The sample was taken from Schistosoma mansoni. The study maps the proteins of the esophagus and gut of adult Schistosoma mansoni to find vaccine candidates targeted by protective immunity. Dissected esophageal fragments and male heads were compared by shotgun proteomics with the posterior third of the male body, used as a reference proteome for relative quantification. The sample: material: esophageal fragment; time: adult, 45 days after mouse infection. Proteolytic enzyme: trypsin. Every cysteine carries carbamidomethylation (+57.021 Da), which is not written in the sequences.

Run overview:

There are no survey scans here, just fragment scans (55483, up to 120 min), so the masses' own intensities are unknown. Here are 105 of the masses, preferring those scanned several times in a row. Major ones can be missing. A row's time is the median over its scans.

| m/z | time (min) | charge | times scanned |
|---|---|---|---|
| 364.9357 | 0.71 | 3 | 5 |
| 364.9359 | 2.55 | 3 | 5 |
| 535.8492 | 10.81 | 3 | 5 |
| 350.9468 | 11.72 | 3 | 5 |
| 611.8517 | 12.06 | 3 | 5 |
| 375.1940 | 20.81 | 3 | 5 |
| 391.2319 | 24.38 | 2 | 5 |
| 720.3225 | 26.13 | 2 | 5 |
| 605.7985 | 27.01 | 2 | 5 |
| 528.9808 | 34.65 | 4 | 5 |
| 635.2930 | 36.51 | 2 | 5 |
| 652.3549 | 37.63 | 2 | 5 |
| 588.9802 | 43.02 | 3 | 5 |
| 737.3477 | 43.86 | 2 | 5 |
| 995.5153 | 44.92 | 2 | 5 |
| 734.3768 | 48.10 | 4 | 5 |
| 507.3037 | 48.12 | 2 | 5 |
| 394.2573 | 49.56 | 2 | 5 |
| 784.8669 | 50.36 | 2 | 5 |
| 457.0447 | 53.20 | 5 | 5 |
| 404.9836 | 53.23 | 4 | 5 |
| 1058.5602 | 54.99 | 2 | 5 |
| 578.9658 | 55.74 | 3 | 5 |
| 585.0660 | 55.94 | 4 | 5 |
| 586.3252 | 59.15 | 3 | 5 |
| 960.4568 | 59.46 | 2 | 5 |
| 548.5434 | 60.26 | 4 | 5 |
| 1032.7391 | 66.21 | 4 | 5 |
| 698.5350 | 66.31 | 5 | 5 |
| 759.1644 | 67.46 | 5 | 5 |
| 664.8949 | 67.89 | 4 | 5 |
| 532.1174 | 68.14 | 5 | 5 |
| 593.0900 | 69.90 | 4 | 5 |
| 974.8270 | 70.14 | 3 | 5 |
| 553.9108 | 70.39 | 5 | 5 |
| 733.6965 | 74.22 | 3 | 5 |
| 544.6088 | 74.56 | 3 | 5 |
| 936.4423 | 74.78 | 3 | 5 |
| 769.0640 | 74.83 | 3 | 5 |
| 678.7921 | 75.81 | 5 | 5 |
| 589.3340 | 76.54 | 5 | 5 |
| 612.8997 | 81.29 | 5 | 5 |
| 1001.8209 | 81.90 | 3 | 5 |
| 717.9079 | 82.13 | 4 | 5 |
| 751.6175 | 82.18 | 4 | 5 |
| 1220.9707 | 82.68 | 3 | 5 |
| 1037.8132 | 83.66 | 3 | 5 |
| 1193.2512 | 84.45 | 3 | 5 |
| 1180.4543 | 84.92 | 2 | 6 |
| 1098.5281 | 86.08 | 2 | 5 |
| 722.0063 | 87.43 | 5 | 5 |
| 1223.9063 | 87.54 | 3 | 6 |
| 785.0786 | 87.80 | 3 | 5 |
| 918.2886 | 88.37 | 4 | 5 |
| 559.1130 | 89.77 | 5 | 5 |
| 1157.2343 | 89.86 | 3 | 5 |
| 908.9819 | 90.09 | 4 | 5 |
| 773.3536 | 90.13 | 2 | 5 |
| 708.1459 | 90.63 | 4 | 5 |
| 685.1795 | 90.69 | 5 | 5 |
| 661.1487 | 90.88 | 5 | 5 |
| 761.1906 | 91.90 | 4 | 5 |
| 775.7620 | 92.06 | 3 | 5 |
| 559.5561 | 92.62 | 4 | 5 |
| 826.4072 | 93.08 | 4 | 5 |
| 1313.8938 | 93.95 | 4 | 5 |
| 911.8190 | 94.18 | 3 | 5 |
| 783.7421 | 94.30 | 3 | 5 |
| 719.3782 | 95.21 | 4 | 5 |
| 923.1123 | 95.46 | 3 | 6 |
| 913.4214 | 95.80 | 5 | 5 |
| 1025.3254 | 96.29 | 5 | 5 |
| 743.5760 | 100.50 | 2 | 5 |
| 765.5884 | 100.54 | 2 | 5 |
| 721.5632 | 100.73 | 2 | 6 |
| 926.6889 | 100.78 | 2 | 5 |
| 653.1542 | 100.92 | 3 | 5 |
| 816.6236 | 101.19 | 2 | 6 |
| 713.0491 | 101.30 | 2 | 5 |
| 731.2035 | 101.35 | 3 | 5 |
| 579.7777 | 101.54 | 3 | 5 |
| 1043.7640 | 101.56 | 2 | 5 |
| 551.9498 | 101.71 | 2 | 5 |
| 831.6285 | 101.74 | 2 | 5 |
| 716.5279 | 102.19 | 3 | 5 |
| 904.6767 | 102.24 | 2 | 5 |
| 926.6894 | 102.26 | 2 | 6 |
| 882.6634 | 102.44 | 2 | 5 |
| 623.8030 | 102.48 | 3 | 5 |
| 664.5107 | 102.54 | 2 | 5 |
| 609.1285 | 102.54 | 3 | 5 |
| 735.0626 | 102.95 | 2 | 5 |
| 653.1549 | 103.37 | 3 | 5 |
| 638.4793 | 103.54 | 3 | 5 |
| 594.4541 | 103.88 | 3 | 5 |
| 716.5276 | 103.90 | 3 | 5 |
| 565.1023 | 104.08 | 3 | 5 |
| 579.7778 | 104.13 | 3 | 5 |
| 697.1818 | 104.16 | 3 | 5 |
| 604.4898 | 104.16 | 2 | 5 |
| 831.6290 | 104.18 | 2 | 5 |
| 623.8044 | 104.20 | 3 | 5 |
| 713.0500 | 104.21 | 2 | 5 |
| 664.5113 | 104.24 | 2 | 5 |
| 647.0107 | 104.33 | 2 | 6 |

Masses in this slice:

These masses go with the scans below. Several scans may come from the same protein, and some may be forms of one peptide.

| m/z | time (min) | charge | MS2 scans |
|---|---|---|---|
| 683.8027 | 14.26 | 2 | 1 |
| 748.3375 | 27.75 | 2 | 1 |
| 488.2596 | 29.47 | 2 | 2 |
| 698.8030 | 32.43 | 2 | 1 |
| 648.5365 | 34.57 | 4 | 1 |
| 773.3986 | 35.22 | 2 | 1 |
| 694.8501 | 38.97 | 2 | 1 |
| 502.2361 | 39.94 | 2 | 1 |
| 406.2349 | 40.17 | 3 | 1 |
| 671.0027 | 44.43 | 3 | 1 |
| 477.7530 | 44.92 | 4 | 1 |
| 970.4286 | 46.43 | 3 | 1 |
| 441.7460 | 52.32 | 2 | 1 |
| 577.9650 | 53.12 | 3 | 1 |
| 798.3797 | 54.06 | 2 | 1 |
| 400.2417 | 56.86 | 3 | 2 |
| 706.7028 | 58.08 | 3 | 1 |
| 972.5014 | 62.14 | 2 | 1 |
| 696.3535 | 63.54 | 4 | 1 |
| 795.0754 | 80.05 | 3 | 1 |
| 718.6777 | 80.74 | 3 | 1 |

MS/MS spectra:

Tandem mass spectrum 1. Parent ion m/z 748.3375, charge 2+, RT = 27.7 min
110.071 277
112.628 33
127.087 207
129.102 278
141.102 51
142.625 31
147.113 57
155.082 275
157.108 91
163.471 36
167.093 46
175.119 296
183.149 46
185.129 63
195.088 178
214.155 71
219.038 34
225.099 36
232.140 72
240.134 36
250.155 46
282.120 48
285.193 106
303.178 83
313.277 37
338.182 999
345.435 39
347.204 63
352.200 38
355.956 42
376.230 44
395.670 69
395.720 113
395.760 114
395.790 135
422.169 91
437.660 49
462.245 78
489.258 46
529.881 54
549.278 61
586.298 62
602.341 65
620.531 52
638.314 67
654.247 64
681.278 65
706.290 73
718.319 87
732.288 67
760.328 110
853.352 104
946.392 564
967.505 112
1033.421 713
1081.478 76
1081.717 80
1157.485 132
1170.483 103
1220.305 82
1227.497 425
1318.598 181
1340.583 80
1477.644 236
Peptide: GPIGHSGEGYSDYR at M+1
Match probability: 99%
Ion assignments: y2 = 338.18 | y9 = 1033.42 | y8 = 946.39 | y11 = 1227.50 | y1 = 175.12 | Imm-H = 110.07 | b2 = 155.08 | a2 = 127.09 | int GH = 195.09 | b12 = 1157.49 | y6 = 760.33 | y10 = 1170.48 | y1-H2O = 157.11 | y12 = 1340.58 | b5 = 462.25 | b6 = 549.28 | int GHS = 282.12 | b3-H2O = 250.16 | int GH-CO = 167.09 | int HS = 225.10

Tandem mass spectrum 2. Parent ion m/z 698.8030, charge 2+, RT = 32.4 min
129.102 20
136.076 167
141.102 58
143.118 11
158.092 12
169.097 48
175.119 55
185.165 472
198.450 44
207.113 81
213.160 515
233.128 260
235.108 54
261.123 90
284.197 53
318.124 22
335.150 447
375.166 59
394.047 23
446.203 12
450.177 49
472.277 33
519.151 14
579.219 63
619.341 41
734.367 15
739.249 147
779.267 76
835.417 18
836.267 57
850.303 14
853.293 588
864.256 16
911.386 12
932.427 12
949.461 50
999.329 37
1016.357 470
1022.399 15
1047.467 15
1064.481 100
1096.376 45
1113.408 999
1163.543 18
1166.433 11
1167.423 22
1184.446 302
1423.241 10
Peptide: VLAPYNCEDCR
Match probability: 99%
Ion assignments: y8 = 1113.41 | y6 = 853.29 | b2 = 213.16 | a2 = 185.17 | y7 = 1016.36 | y2 = 335.15 | y9 = 1184.45 | int PY-CO = 233.13 | Imm-Y = 136.08 | y5 = 739.25 | int PY = 261.12 | int PYNCED = 779.27 | y4 = 579.22 | int PYN = 375.17 | int AP-CO = 141.10 | y6-NH3 = 836.27 | y1 = 175.12 | b3 = 284.20 | y3 = 450.18 | int AP = 169.10 | y8-NH3 = 1096.38 | y7-NH3 = 999.33 | y9-NH3 = 1167.42 | y2-NH3 = 318.12 | int NCED = 519.15 | y1-NH3 = 158.09 | int APYN = 446.20 | y9-H2O = 1166.43

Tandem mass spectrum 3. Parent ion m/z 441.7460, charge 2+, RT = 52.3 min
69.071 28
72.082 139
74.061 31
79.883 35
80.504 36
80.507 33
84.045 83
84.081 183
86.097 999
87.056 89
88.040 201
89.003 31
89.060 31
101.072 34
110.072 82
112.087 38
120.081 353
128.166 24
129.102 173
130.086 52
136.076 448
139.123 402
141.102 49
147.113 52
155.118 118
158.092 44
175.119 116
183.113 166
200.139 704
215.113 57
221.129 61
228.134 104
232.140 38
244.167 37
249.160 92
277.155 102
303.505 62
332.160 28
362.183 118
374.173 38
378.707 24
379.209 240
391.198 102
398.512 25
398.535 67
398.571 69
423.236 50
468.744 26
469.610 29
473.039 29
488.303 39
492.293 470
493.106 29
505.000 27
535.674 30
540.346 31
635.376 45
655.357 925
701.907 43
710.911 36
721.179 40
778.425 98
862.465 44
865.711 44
Peptide: NLYLFGR
Match probability: 99%
Ion assignments: Imm-L/I = 86.10 | y5 = 655.36 | a2 = 200.14 | y4 = 492.29 | Imm-Y = 136.08 | Imm-F = 120.08 | y3 = 379.21 | y3-NH3 = 362.18 | y1 = 175.12 | b2 = 228.13 | b3 = 391.20 | int LY = 277.16 | int LY-CO = 249.16 | a1 = 87.06 | y2-NH3 = 215.11 | y1-NH3 = 158.09 | Imm-R-NH3 = 112.09 | b3-NH3 = 374.17 | y2 = 232.14

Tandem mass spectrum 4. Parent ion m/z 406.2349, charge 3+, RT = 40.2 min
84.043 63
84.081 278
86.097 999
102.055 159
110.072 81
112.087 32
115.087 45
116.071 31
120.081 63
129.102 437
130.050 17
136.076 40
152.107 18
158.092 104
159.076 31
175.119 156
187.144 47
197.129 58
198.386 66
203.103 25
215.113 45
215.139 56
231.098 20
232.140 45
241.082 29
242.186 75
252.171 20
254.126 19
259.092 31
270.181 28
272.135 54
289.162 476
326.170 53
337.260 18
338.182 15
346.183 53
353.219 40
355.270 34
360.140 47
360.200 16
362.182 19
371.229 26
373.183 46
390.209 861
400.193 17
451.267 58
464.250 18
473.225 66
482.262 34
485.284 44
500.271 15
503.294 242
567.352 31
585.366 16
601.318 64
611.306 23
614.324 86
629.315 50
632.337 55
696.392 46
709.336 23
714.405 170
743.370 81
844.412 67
Peptide: LKLTEELTGGR
Match probability: 98%
Ion assignments: Imm-L/I = 86.10 | y4 = 390.21 | y3 = 289.16 | Imm-K-NH3 = 84.08 | y5 = 503.29 | b6 = 714.41 | Imm-E = 102.06 | y1 = 175.12 | y1-NH3 = 158.09 | y6-H2O = 614.32 | y7-H2O = 743.37 | b2 = 242.19 | y8-H2O = 844.41 | int LTEE = 473.23 | int LT-H2O = 197.13 | int LT = 215.14 | y6 = 632.34 | y3-NH3 = 272.14 | int TEE = 360.14 | int LT-CO = 187.14 | y4-NH3 = 373.18 | b6-H2O = 696.39 | y2 = 232.14 | y2-NH3 = 215.11 | y5-H2O = 485.28 | b3 = 355.27 | Imm-R-NH3 = 112.09 | int TG = 159.08 | b5-H2O = 567.35 | int EE = 259.09 | int EE-H2O = 241.08 | int TE-CO = 203.10 | int TE = 231.10 | b3-H2O = 337.26 | b5 = 585.37

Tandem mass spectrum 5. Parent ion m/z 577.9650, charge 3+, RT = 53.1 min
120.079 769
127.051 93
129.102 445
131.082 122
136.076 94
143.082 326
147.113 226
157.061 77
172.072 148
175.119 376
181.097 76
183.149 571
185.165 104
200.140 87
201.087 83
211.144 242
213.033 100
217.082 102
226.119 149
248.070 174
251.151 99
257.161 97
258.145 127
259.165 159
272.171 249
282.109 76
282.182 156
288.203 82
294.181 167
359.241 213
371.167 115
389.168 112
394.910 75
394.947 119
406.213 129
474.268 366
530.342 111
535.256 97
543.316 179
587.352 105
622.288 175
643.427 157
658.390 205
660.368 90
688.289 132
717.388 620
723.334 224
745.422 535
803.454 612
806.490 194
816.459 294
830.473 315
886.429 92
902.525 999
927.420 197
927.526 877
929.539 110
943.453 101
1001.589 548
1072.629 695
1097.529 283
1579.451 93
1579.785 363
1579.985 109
Peptide: AAELLHGLGFTSEMQK
Match probability: 99%
Ion assignments: Imm-F = 120.08 | y1-H2O = 129.10 | b2 = 143.08 | y10 = 1097.53 | y1 = 147.11 | y6 = 723.33 | y8 = 927.42 | y5 = 622.29 | y3 = 406.21 | y2-NH3 = 258.15 | y4 = 535.26 | y2-H2O = 257.16

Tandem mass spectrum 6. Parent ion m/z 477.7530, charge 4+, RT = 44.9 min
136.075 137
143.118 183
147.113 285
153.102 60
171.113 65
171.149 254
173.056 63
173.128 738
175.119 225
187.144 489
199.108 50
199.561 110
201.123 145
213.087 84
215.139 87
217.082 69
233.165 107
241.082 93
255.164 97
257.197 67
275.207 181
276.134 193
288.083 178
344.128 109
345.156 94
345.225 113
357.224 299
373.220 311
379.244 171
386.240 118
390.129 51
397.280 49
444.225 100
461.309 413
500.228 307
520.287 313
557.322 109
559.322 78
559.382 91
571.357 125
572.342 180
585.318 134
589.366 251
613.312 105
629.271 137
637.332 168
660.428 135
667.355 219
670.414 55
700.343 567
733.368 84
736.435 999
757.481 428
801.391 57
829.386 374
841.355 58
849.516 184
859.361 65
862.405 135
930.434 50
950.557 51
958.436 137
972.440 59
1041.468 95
Peptide: SLRPMDEETIFQSVKK
Match probability: 99%
Ion assignments: y6 = 736.44 | a2 = 173.13 | b6 = 700.34 | int TI-CO = 187.14 | y4 = 461.31 | b7 = 829.39 | int RPMD = 500.23 | b3 = 357.22 | y1 = 147.11 | y5 = 589.37 | int FQ = 276.13 | y7 = 849.52 | y2 = 275.21 | y5-NH3 = 572.34 | b2 = 201.12 | b8 = 958.44 | b5 = 585.32 | y5-H2O = 571.36 | int PMD = 344.13 | a5 = 557.32 | b9-H2O = 1041.47 | int TI = 215.14 | y2-H2O = 257.20 | a7 = 801.39 | a8 = 930.43

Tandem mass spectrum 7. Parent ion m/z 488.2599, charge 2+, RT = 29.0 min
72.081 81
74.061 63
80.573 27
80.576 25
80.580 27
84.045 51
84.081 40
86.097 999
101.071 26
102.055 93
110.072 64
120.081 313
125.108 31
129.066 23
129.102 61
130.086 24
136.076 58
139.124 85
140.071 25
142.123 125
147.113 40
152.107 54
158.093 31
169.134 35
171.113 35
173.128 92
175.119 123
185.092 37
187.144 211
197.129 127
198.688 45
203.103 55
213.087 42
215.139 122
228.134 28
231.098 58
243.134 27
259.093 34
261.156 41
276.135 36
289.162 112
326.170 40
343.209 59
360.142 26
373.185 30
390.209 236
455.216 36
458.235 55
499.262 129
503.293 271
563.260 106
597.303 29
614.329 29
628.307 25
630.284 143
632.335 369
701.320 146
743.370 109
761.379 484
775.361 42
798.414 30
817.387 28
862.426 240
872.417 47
Compared with scan 4, this peptide measures about 241.18 Da lighter. Recurring here: that scan's y1, y3, y4, y5 and y6.
Peptide: LTEELTGGR
Match probability: 99%
Ion assignments: Imm-L/I = 86.10 | y7 = 761.38 | y6 = 632.34 | y5 = 503.29 | y8 = 862.43 | y4 = 390.21 | a2 = 187.14 | b2-H2O = 197.13 | y1 = 175.12 | b2 = 215.14 | y3 = 289.16 | y7-H2O = 743.37 | Imm-E = 102.06 | Imm-T = 74.06 | int TE = 231.10 | int TE-CO = 203.10 | Imm-E-H2O = 84.05 | int TE-H2O = 213.09 | b3-H2O = 326.17 | b4-H2O = 455.22 | int EE = 259.09 | y1-NH3 = 158.09 | y4-NH3 = 373.19 | y6-H2O = 614.33 | int EL = 243.13 | int TEE = 360.14

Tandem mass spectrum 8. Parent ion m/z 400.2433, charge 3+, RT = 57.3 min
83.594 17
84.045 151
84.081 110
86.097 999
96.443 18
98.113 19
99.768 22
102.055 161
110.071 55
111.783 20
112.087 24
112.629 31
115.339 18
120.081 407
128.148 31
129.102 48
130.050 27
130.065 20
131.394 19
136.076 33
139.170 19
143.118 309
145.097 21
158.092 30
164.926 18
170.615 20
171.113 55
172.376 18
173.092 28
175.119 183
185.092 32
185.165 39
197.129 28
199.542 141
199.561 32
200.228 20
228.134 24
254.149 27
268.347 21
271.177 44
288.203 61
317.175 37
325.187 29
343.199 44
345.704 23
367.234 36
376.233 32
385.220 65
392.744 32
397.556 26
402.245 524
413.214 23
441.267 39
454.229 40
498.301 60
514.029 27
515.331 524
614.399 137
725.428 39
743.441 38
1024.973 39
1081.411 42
Peptide: LGITAEVINLR
Match probability: 99%
Ion assignments: Imm-L/I = 86.10 | y3 = 402.25 | y4 = 515.33 | a2 = 143.12 | y1 = 175.12 | Imm-E = 102.06 | Imm-E-H2O = 84.05 | y5 = 614.40 | y3-NH3 = 385.22 | y2 = 288.20 | y4-NH3 = 498.30 | b2 = 171.11 | int GITA = 343.20 | y2-NH3 = 271.18 | y6-H2O = 725.43 | y6 = 743.44 | b4-H2O = 367.23 | y1-NH3 = 158.09 | int TA = 173.09 | Imm-R-NH3 = 112.09 | int IN = 228.13 | int TA-CO = 145.10

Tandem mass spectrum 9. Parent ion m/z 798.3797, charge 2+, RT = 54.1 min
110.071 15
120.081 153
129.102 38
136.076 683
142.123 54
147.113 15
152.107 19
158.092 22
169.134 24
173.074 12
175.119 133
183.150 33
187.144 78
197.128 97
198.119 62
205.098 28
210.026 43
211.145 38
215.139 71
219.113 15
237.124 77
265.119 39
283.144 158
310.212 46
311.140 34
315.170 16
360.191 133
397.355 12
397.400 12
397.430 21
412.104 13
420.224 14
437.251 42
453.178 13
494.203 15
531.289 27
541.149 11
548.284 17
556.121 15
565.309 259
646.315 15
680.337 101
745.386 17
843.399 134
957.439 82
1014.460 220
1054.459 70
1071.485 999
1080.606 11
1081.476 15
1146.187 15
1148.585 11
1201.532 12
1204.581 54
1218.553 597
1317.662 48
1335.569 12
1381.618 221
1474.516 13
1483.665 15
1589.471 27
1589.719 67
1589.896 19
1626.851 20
Peptide: LTYFGGNYDQYVR
Match probability: 99%
Ion assignments: y9 = 1071.49 | Imm-Y = 136.08 | y10 = 1218.55 | y4 = 565.31 | y11 = 1381.62 | y8 = 1014.46 | int YF-CO = 283.14 | Imm-F = 120.08 | y6 = 843.40 | b3-H2O = 360.19 | y1 = 175.12 | y5 = 680.34 | b2-H2O = 197.13 | y7 = 957.44 | a2 = 187.14 | int TY-CO = 237.12 | b2 = 215.14 | y9-NH3 = 1054.46 | y3 = 437.25 | int TY = 265.12 | int YF = 311.14 | int FG = 205.10 | y1-NH3 = 158.09 | y4-NH3 = 548.28 | y3-NH3 = 420.22 | y10-NH3 = 1201.53

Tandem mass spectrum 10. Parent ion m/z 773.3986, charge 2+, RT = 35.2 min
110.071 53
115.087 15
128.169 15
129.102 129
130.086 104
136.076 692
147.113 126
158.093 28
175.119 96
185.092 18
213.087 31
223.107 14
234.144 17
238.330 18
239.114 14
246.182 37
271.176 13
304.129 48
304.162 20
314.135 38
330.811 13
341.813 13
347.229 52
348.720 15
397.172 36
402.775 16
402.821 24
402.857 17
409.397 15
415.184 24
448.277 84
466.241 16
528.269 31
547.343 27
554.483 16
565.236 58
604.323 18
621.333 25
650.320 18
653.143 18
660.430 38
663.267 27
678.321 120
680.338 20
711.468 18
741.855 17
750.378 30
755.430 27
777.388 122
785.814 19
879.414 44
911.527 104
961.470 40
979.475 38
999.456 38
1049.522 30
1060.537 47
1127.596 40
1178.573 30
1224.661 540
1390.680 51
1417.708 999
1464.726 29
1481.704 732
Peptide: ASYPDTHNIVTTVK
Match probability: 99%
Ion assignments: Imm-Y = 136.08 | y11 = 1224.66 | y1-H2O = 129.10 | y1 = 147.11 | int PDTHNI = 678.32 | y8 = 911.53 | y1-NH3 = 130.09 | y4 = 448.28 | int PDTHN = 565.24 | Imm-H = 110.07 | y3 = 347.23 | b3-H2O = 304.13 | y10 = 1127.60 | b9 = 999.46 | int PDT = 314.14 | y6 = 660.43 | y2 = 246.18 | y5 = 547.34 | y11-NH3 2+ = 604.32 | int THNI = 466.24

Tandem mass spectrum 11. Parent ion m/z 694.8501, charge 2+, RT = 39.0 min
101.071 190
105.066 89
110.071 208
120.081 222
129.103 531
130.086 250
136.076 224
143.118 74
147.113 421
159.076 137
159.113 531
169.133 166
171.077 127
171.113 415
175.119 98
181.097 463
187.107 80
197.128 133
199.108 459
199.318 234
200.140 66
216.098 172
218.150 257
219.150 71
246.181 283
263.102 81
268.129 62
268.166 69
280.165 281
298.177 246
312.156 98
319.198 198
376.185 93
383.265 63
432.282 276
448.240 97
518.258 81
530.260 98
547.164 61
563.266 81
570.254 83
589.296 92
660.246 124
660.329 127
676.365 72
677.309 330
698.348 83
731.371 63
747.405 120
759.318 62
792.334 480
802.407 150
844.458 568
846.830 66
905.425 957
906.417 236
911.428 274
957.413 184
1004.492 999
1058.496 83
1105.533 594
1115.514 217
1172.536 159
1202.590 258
Peptide: SVPTVLDNDSDVK
Match probability: 99%
Ion assignments: y9 = 1004.49 | y8 = 905.43 | y10 = 1105.53 | y1-H2O = 129.10 | a2 = 159.11 | y7 = 792.33 | y1 = 147.11 | y6 = 677.31 | y2 = 246.18 | int VPT-H2O = 280.17 | y11 = 1202.59 | y1-NH3 = 130.09 | int VPT = 298.18 | y4 = 448.24 | y5 = 563.27 | b2 = 187.11

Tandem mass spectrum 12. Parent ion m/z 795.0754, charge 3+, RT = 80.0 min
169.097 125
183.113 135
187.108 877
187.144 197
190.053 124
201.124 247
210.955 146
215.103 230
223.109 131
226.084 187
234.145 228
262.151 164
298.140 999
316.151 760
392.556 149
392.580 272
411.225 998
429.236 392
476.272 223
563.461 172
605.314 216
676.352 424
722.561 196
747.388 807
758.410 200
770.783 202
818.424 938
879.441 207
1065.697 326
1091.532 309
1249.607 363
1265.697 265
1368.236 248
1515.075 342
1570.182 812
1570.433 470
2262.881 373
Peptide: DVTLVSYSLGVGTCLAAAEELSK
Match probability: 99%
Ion assignments: b3-H2O = 298.14 | b4-H2O = 411.23 | y8 = 818.42 | a2 = 187.11 | y7 = 747.39 | b3 = 316.15 | y6 = 676.35 | b4 = 429.24 | y12 = 1249.61 | y10 = 1091.53 | int VT = 201.12 | b2 = 215.10 | y2 = 234.15 | y4 = 476.27 | y5 = 605.31 | int VT-H2O = 183.11

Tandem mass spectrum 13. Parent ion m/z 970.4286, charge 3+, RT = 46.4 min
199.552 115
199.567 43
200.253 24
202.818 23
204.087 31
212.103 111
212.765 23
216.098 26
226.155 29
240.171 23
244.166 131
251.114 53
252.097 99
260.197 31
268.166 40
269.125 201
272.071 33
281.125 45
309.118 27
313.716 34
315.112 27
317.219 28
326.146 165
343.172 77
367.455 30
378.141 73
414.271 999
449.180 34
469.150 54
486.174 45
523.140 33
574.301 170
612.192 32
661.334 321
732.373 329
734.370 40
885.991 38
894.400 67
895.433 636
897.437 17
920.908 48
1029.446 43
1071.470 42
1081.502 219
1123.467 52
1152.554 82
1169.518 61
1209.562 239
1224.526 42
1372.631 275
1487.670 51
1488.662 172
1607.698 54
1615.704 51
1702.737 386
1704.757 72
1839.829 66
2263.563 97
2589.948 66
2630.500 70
Peptide: GPNGCSAGVAAQHSQDYGAWYASCPGLK
Match probability: 99%
Ion assignments: y4 = 414.27 | y8 = 895.43 | y15 = 1702.74 | y7 = 732.37 | y6 = 661.33 | y12 = 1372.63 | y11 = 1209.56 | y9 = 1081.50 | b3 = 269.13 | y5 = 574.30 | b4 = 326.15 | int PN = 212.10 | b3-NH3 = 252.10 | y10 = 1152.55 | y16 = 1839.83 | b5-NH3 = 469.15 | b3-H2O = 251.11 | y14 = 1615.70 | y13 = 1487.67 | b5 = 486.17 | int PGL = 268.17 | y2 = 260.20 | y3 = 317.22 | b4-NH3 = 309.12 | int CPG = 315.11 | int SQ = 216.10

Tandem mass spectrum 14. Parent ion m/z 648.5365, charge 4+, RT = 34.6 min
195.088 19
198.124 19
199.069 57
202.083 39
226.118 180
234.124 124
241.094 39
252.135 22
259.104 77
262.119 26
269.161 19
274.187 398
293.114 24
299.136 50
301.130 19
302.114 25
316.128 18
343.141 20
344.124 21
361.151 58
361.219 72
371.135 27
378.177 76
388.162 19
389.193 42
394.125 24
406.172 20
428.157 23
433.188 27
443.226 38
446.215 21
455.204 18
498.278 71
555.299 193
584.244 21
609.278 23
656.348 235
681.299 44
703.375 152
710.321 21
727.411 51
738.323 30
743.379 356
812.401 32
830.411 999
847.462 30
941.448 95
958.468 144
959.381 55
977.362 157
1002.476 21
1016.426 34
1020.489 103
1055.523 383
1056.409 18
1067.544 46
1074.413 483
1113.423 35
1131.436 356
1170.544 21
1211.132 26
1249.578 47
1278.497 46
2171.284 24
Peptide: GSNFGPPGHYEYDDPQSSTGHSVR
Match probability: 99%
Ion assignments: y8 = 830.41 | y2 = 274.19 | y10 = 1055.52 | y7 = 743.38 | y6 = 656.35 | y5 = 555.30 | int PQ = 226.12 | y9 = 958.47 | int NF-CO = 234.12 | y9-NH3 = 941.45 | b3 = 259.10 | a4 = 378.18 | y3 = 361.22 | y4 = 498.28 | b18-H2O 2+ = 959.38 | int PPGHYE = 681.30 | int PPGH = 389.19 | b3-H2O = 241.09 | int SN = 202.08 | y8-H2O = 812.40 | int NF = 262.12 | int YE = 293.11 | int YDD = 394.13 | int GPP = 252.14 | int PGHYE = 584.24 | y11 = 1170.54 | y19 3+ = 710.32 | b4 = 406.17 | int PQ-CO = 198.12 | int GH = 195.09 | b4-H2O = 388.16 | int HY = 301.13 | int PGHY = 455.20

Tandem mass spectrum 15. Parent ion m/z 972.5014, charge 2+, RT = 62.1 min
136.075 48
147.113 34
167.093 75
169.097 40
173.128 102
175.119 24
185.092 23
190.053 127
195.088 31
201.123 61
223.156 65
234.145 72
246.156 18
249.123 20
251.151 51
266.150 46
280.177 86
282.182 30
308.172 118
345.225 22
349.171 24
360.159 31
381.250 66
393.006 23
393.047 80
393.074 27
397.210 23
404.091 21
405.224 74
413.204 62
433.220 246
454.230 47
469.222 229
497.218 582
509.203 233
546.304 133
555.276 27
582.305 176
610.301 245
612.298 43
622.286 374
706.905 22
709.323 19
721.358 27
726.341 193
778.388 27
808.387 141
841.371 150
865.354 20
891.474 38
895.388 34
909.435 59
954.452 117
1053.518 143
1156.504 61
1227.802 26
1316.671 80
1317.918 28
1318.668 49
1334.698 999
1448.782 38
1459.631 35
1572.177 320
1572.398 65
Peptide: [+42.0106]-M[+15.9949]IGHLPAIVIDNGTGYSK
Match probability: 99%
Ion assignments: y13 = 1334.70 | b4 = 497.22 | b4-CH4SO = 433.22 | b5 = 610.30 | a4 = 469.22 | y7 = 726.34 | a5 = 582.31 | y8 = 841.37 | y10 = 1053.52 | b5-CH4SO = 546.30 | b1 = 190.05 | int IGH = 308.17 | y9 = 954.45 | int GH-CO = 167.09 | int GHLP = 405.22 | y2 = 234.15 | int PAIV = 381.25 | int HL-CO = 223.16 | int HL = 251.15 | Imm-Y = 136.08 | y4 = 454.23 | y6 = 612.30 | int PA = 169.10 | b8 = 891.47 | y1 = 147.11 | int GH = 195.09 | b3 = 360.16 | int LPA = 282.18 | y5 = 555.28 | b7 = 778.39 | y3 = 397.21

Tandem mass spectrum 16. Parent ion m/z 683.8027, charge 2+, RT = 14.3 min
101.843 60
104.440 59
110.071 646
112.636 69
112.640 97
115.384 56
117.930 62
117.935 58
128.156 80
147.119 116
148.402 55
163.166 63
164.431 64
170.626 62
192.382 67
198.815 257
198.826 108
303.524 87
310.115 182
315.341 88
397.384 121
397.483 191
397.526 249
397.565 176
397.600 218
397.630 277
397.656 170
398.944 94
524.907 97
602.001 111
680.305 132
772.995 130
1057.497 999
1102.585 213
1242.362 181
Peptide: DGHPDGAGHHGGPR
Match probability: 60%
Ion assignments: y11 = 1057.50 | Imm-H = 110.07 | b3 = 310.12

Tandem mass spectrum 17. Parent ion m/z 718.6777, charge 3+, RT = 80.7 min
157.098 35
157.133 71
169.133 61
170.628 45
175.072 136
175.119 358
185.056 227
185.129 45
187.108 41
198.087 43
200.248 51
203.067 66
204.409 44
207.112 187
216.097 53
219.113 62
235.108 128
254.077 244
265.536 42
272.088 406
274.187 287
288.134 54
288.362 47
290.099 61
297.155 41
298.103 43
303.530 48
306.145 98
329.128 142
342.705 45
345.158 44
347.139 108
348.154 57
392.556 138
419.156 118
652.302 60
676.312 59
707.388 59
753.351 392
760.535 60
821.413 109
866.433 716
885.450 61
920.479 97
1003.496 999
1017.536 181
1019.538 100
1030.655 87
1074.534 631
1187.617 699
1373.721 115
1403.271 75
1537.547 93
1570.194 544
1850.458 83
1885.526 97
Peptide: DSSFALCSVLAHLTNSFER
Match probability: 99%
Ion assignments: y8 = 1003.50 | y7 = 866.43 | y10 = 1187.62 | y9 = 1074.53 | b3-H2O = 272.09 | y6 = 753.35 | y1 = 175.12 | b2-H2O = 185.06 | int SF-CO = 207.11 | int CSV-H2O = 329.13 | a2 = 175.07 | int SF = 235.11 | b4-H2O = 419.16 | y12 = 1373.72 | int CSV = 347.14 | int SFA = 306.15 | int AL-CO = 157.13 | b2 = 203.07 | int FA = 219.11 | b3 = 290.10 | y5 = 652.30 | int SFA-H2O = 288.13 | int TN = 216.10 | int AL = 185.13 | int TN-H2O = 198.09 | int SV = 187.11
Looks chimeric with: GGVMSQYLANLPVDGFIDVR [z=3] - y2 = 274.19 | b4 = 345.16 | y7 = 821.41 | y8 = 920.48 | y9 = 1017.54

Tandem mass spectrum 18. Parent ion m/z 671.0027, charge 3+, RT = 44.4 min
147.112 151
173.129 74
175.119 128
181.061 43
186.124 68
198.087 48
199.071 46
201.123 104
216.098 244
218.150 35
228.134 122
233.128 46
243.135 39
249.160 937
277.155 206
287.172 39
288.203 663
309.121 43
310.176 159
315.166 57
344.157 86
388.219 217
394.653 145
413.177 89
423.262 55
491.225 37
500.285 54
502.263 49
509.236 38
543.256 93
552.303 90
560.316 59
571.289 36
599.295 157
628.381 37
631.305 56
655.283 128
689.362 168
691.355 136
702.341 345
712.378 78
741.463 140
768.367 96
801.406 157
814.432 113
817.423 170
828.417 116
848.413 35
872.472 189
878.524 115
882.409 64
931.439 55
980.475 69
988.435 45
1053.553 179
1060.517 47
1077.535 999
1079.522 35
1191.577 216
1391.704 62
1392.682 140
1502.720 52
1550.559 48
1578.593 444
Peptide: YLSQQSLNPYQHELYK
Match probability: 99%
Ion assignments: y8 = 1077.54 | a2 = 249.16 | y9 = 1191.58 | b2 = 277.16 | y6 = 817.42 | y5 = 689.36 | y2 = 310.18 | y1 = 147.11 | int PYQHE = 655.28 | int PYQHEL = 768.37 | int HELY = 543.26 | y4 = 552.30 | int SQQ = 344.16 | y7 = 980.48 | y11 = 1391.70 | y3 = 423.26 | y12-NH3 = 1502.72 | y8-NH3 = 1060.52
Looks chimeric with: GSGLFHIKPDLR [z=2] - y1 = 175.12 | y2 = 288.20 | b4 = 315.17 | y4 = 500.29 | b6 = 599.30 | y5 = 628.38 | b7 = 712.38 | y6 = 741.46 | y7 = 878.52

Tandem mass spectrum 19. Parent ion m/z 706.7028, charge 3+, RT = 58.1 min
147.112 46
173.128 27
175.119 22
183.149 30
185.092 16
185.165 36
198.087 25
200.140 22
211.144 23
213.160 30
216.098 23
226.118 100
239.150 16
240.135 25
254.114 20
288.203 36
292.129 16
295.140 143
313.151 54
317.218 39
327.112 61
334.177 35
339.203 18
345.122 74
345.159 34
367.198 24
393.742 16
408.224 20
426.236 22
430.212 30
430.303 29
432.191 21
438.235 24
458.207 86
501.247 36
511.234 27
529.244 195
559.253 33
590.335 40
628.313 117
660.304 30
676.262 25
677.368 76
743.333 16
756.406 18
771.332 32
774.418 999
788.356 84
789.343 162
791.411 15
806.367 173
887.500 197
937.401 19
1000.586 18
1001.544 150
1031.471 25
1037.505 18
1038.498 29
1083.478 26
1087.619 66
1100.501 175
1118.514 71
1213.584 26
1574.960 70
Peptide: IGYAGNTEPQSIIPSCIAVK
Match probability: 99%
Ion assignments: y7 = 774.42 | y8 = 887.50 | int PSCIA = 529.24 | b11-H2O = 1100.50 | b8 = 806.37 | b8-NH3 = 789.34 | int PQS-H2O = 295.14 | int PSCIAV = 628.31 | int PQ = 226.12 | int IPSC = 458.21 | b8-H2O = 788.36 | y6 = 677.37 | int PSC = 345.12 | b11 = 1118.51 | y10 = 1087.62 | int PSC-H2O = 327.11 | int PQS = 313.15 | y1 = 147.11 | y5 = 590.34 | y3 = 317.22 | b3 = 334.18 | int CIA = 345.16 | b6-NH3 = 559.25 | int IP-CO = 183.15 | b7-NH3 = 660.30 | y4 = 430.30 | b12-H2O = 1213.58 | int NT-H2O = 198.09 | b10 = 1031.47 | int IP = 211.14 | int NT = 216.10 | int PQSI = 426.24 | int SCIA = 432.19 | y9 = 1000.59 | y7-H2O = 756.41 | int PS = 185.09 | int GYA = 292.13

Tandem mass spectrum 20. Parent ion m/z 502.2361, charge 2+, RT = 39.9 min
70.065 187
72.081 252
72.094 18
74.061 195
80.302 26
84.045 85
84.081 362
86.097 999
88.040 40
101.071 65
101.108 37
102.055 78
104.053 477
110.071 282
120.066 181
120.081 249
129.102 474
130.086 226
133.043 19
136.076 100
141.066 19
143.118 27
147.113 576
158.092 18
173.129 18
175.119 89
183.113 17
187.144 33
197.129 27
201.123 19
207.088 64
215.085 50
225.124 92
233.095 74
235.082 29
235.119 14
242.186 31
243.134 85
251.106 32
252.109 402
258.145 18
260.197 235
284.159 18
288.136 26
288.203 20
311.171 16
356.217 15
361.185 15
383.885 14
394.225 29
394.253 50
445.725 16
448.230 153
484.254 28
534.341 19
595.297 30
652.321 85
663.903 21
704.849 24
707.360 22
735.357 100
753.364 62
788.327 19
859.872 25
Peptide: HNPVFGTMT
Match probability: 99%
Ion assignments: Imm-M = 104.05 | b2 = 252.11 | Imm-H = 110.07 | Imm-V = 72.08 | Imm-F = 120.08 | Imm-T = 74.06 | Imm-P = 70.07 | y1 = 120.07 | b4 = 448.23 | b7-H2O = 735.36 | b6 = 652.32 | y1-H2O = 102.06 | y2-H2O = 233.10 | b7 = 753.36 | y2 = 251.11 | b5 = 595.30 | b2-NH3 = 235.08 | int NPV = 311.17

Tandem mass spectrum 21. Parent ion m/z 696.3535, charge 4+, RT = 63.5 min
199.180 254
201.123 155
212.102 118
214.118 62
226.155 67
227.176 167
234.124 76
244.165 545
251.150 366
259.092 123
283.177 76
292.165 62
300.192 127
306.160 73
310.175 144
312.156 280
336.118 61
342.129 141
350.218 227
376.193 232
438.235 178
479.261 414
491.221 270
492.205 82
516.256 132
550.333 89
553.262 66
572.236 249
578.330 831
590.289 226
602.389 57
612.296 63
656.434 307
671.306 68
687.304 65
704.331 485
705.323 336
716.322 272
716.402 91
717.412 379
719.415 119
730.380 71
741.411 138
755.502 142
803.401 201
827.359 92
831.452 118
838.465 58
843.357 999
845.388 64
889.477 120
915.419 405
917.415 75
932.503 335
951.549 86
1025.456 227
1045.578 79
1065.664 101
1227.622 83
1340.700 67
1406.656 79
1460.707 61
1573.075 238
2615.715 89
Peptide: EELERDKDVIILGEEVAQYDGAYK
Match probability: 90%
Ion assignments: y8 = 915.42 | y6 = 716.32 | y4 = 438.24 | y2 = 310.18 | b2 = 259.09 | y7-NH3 = 827.36 | b10 = 1227.62 | b11 = 1340.70 | y5 = 553.26 | y2-H2O = 292.17
Looks chimeric with: LHVEVPVDPVYKPEDLFVNVDSNR [z=4] - b2 = 251.15 | b3 = 350.22 | y3 = 376.19 | b4 = 479.26 | y4 = 491.22 | b5 = 578.33 | y5 = 590.29 | y6 = 704.33 | y7 = 803.40 | b8 = 889.48

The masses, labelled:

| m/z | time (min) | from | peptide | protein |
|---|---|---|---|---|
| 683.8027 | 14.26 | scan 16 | DGHPDGAGHHGGPR (uncertain) | Putative heterogeneous nuclear ribonucleoprotein (Hnrnp) (A0A3Q0KU69), if the peptide is right |
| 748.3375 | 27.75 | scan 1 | GPIGHSGEGYSDYR at M+1 | Putative heterogeneous nuclear ribonucleoprotein (Hnrnp) (A0A3Q0KU69) |
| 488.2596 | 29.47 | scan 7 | LTEELTGGR | Prolyl oligopeptidase (S09 family) (A0A3Q0KVF2) |
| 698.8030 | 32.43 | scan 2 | VLAPYNCEDCR | Pyruvate dehydrogenase E1 component subunit beta (A0A3Q0KBK2) |
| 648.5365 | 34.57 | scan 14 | GSNFGPPGHYEYDDPQSSTGHSVR | Putative heterogeneous nuclear ribonucleoprotein (Hnrnp) (A0A3Q0KU69) |
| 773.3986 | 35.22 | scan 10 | ASYPDTHNIVTTVK | Pyruvate dehydrogenase E1 component subunit beta (A0A3Q0KBK2) |
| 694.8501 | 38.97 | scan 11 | SVPTVLDNDSDVK | Putative atp-dependent transporter (G4VB63) |
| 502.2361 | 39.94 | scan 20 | HNPVFGTMT | Prolyl oligopeptidase (S09 family) (A0A3Q0KVF2) |
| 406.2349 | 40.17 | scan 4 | LKLTEELTGGR | Prolyl oligopeptidase (S09 family) (A0A3Q0KVF2) |
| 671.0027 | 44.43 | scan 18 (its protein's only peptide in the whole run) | YLSQQSLNPYQHELYK | Ovule protein (A0A3Q0KM80) (rests on one peptide) |
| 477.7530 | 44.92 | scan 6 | SLRPMDEETIFQSVKK | Pyruvate dehydrogenase E1 component subunit beta (A0A3Q0KBK2) |
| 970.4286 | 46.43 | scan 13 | GPNGCSAGVAAQHSQDYGAWYASCPGLK | Pyruvate dehydrogenase E1 component subunit beta (A0A3Q0KBK2) |
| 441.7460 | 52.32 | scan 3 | NLYLFGR | SMP-LTD domain-containing protein (A0A5K4FBR7) |
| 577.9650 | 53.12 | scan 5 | AAELLHGLGFTSEMQK | Putative atp-dependent transporter (G4VB63) |
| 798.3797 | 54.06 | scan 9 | LTYFGGNYDQYVR | Putative atp-dependent transporter (G4VB63) |
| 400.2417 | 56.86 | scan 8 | LGITAEVINLR | Pyruvate dehydrogenase E1 component subunit beta (A0A3Q0KBK2) |
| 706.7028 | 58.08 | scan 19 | IGYAGNTEPQSIIPSCIAVK | Prolyl oligopeptidase (S09 family) (A0A3Q0KVF2) |
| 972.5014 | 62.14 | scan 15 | [+42.0106]-M[+15.9949]IGHLPAIVIDNGTGYSK | Prolyl oligopeptidase (S09 family) (A0A3Q0KVF2) |
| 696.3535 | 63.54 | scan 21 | EELERDKDVIILGEEVAQYDGAYK | Pyruvate dehydrogenase E1 component subunit beta (A0A3Q0KBK2) |
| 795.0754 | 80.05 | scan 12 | DVTLVSYSLGVGTCLAAAEELSK | Pyruvate dehydrogenase E1 component subunit beta (A0A3Q0KBK2) |
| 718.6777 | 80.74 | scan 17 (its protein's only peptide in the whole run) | DSSFALCSVLAHLTNSFER | Heat shock protein 70 (Hsp70)-interacting protein, putative (A0A5K4EZ23) (rests on one peptide) |

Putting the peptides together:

- Scans 1 and 14: 2 peptides of Putative heterogeneous nuclear ribonucleoprotein (Hnrnp) (A0A3Q0KU69). These scans cover residues 277-300 and 452-465 of its 472 residues. Scan 16 may belong here too.
- Scans 2, 6, 8, 10, 12, 13 and 21: 7 peptides of Pyruvate dehydrogenase E1 component subunit beta (A0A3Q0KBK2). These scans cover residues 46-69, 147-185, 237-286 and 342-355 of its 361 residues.
- Scans 4, 7, 15, 19 and 20: 5 peptides of Prolyl oligopeptidase (S09 family) (A0A3Q0KVF2). These scans cover residues 1-38, 350-360 and 413-421 of its 421 residues.
- Scans 5, 9 and 11: 3 peptides of Putative atp-dependent transporter (G4VB63). These scans cover residues 27-39, 238-253 and 333-345 of its 644 residues.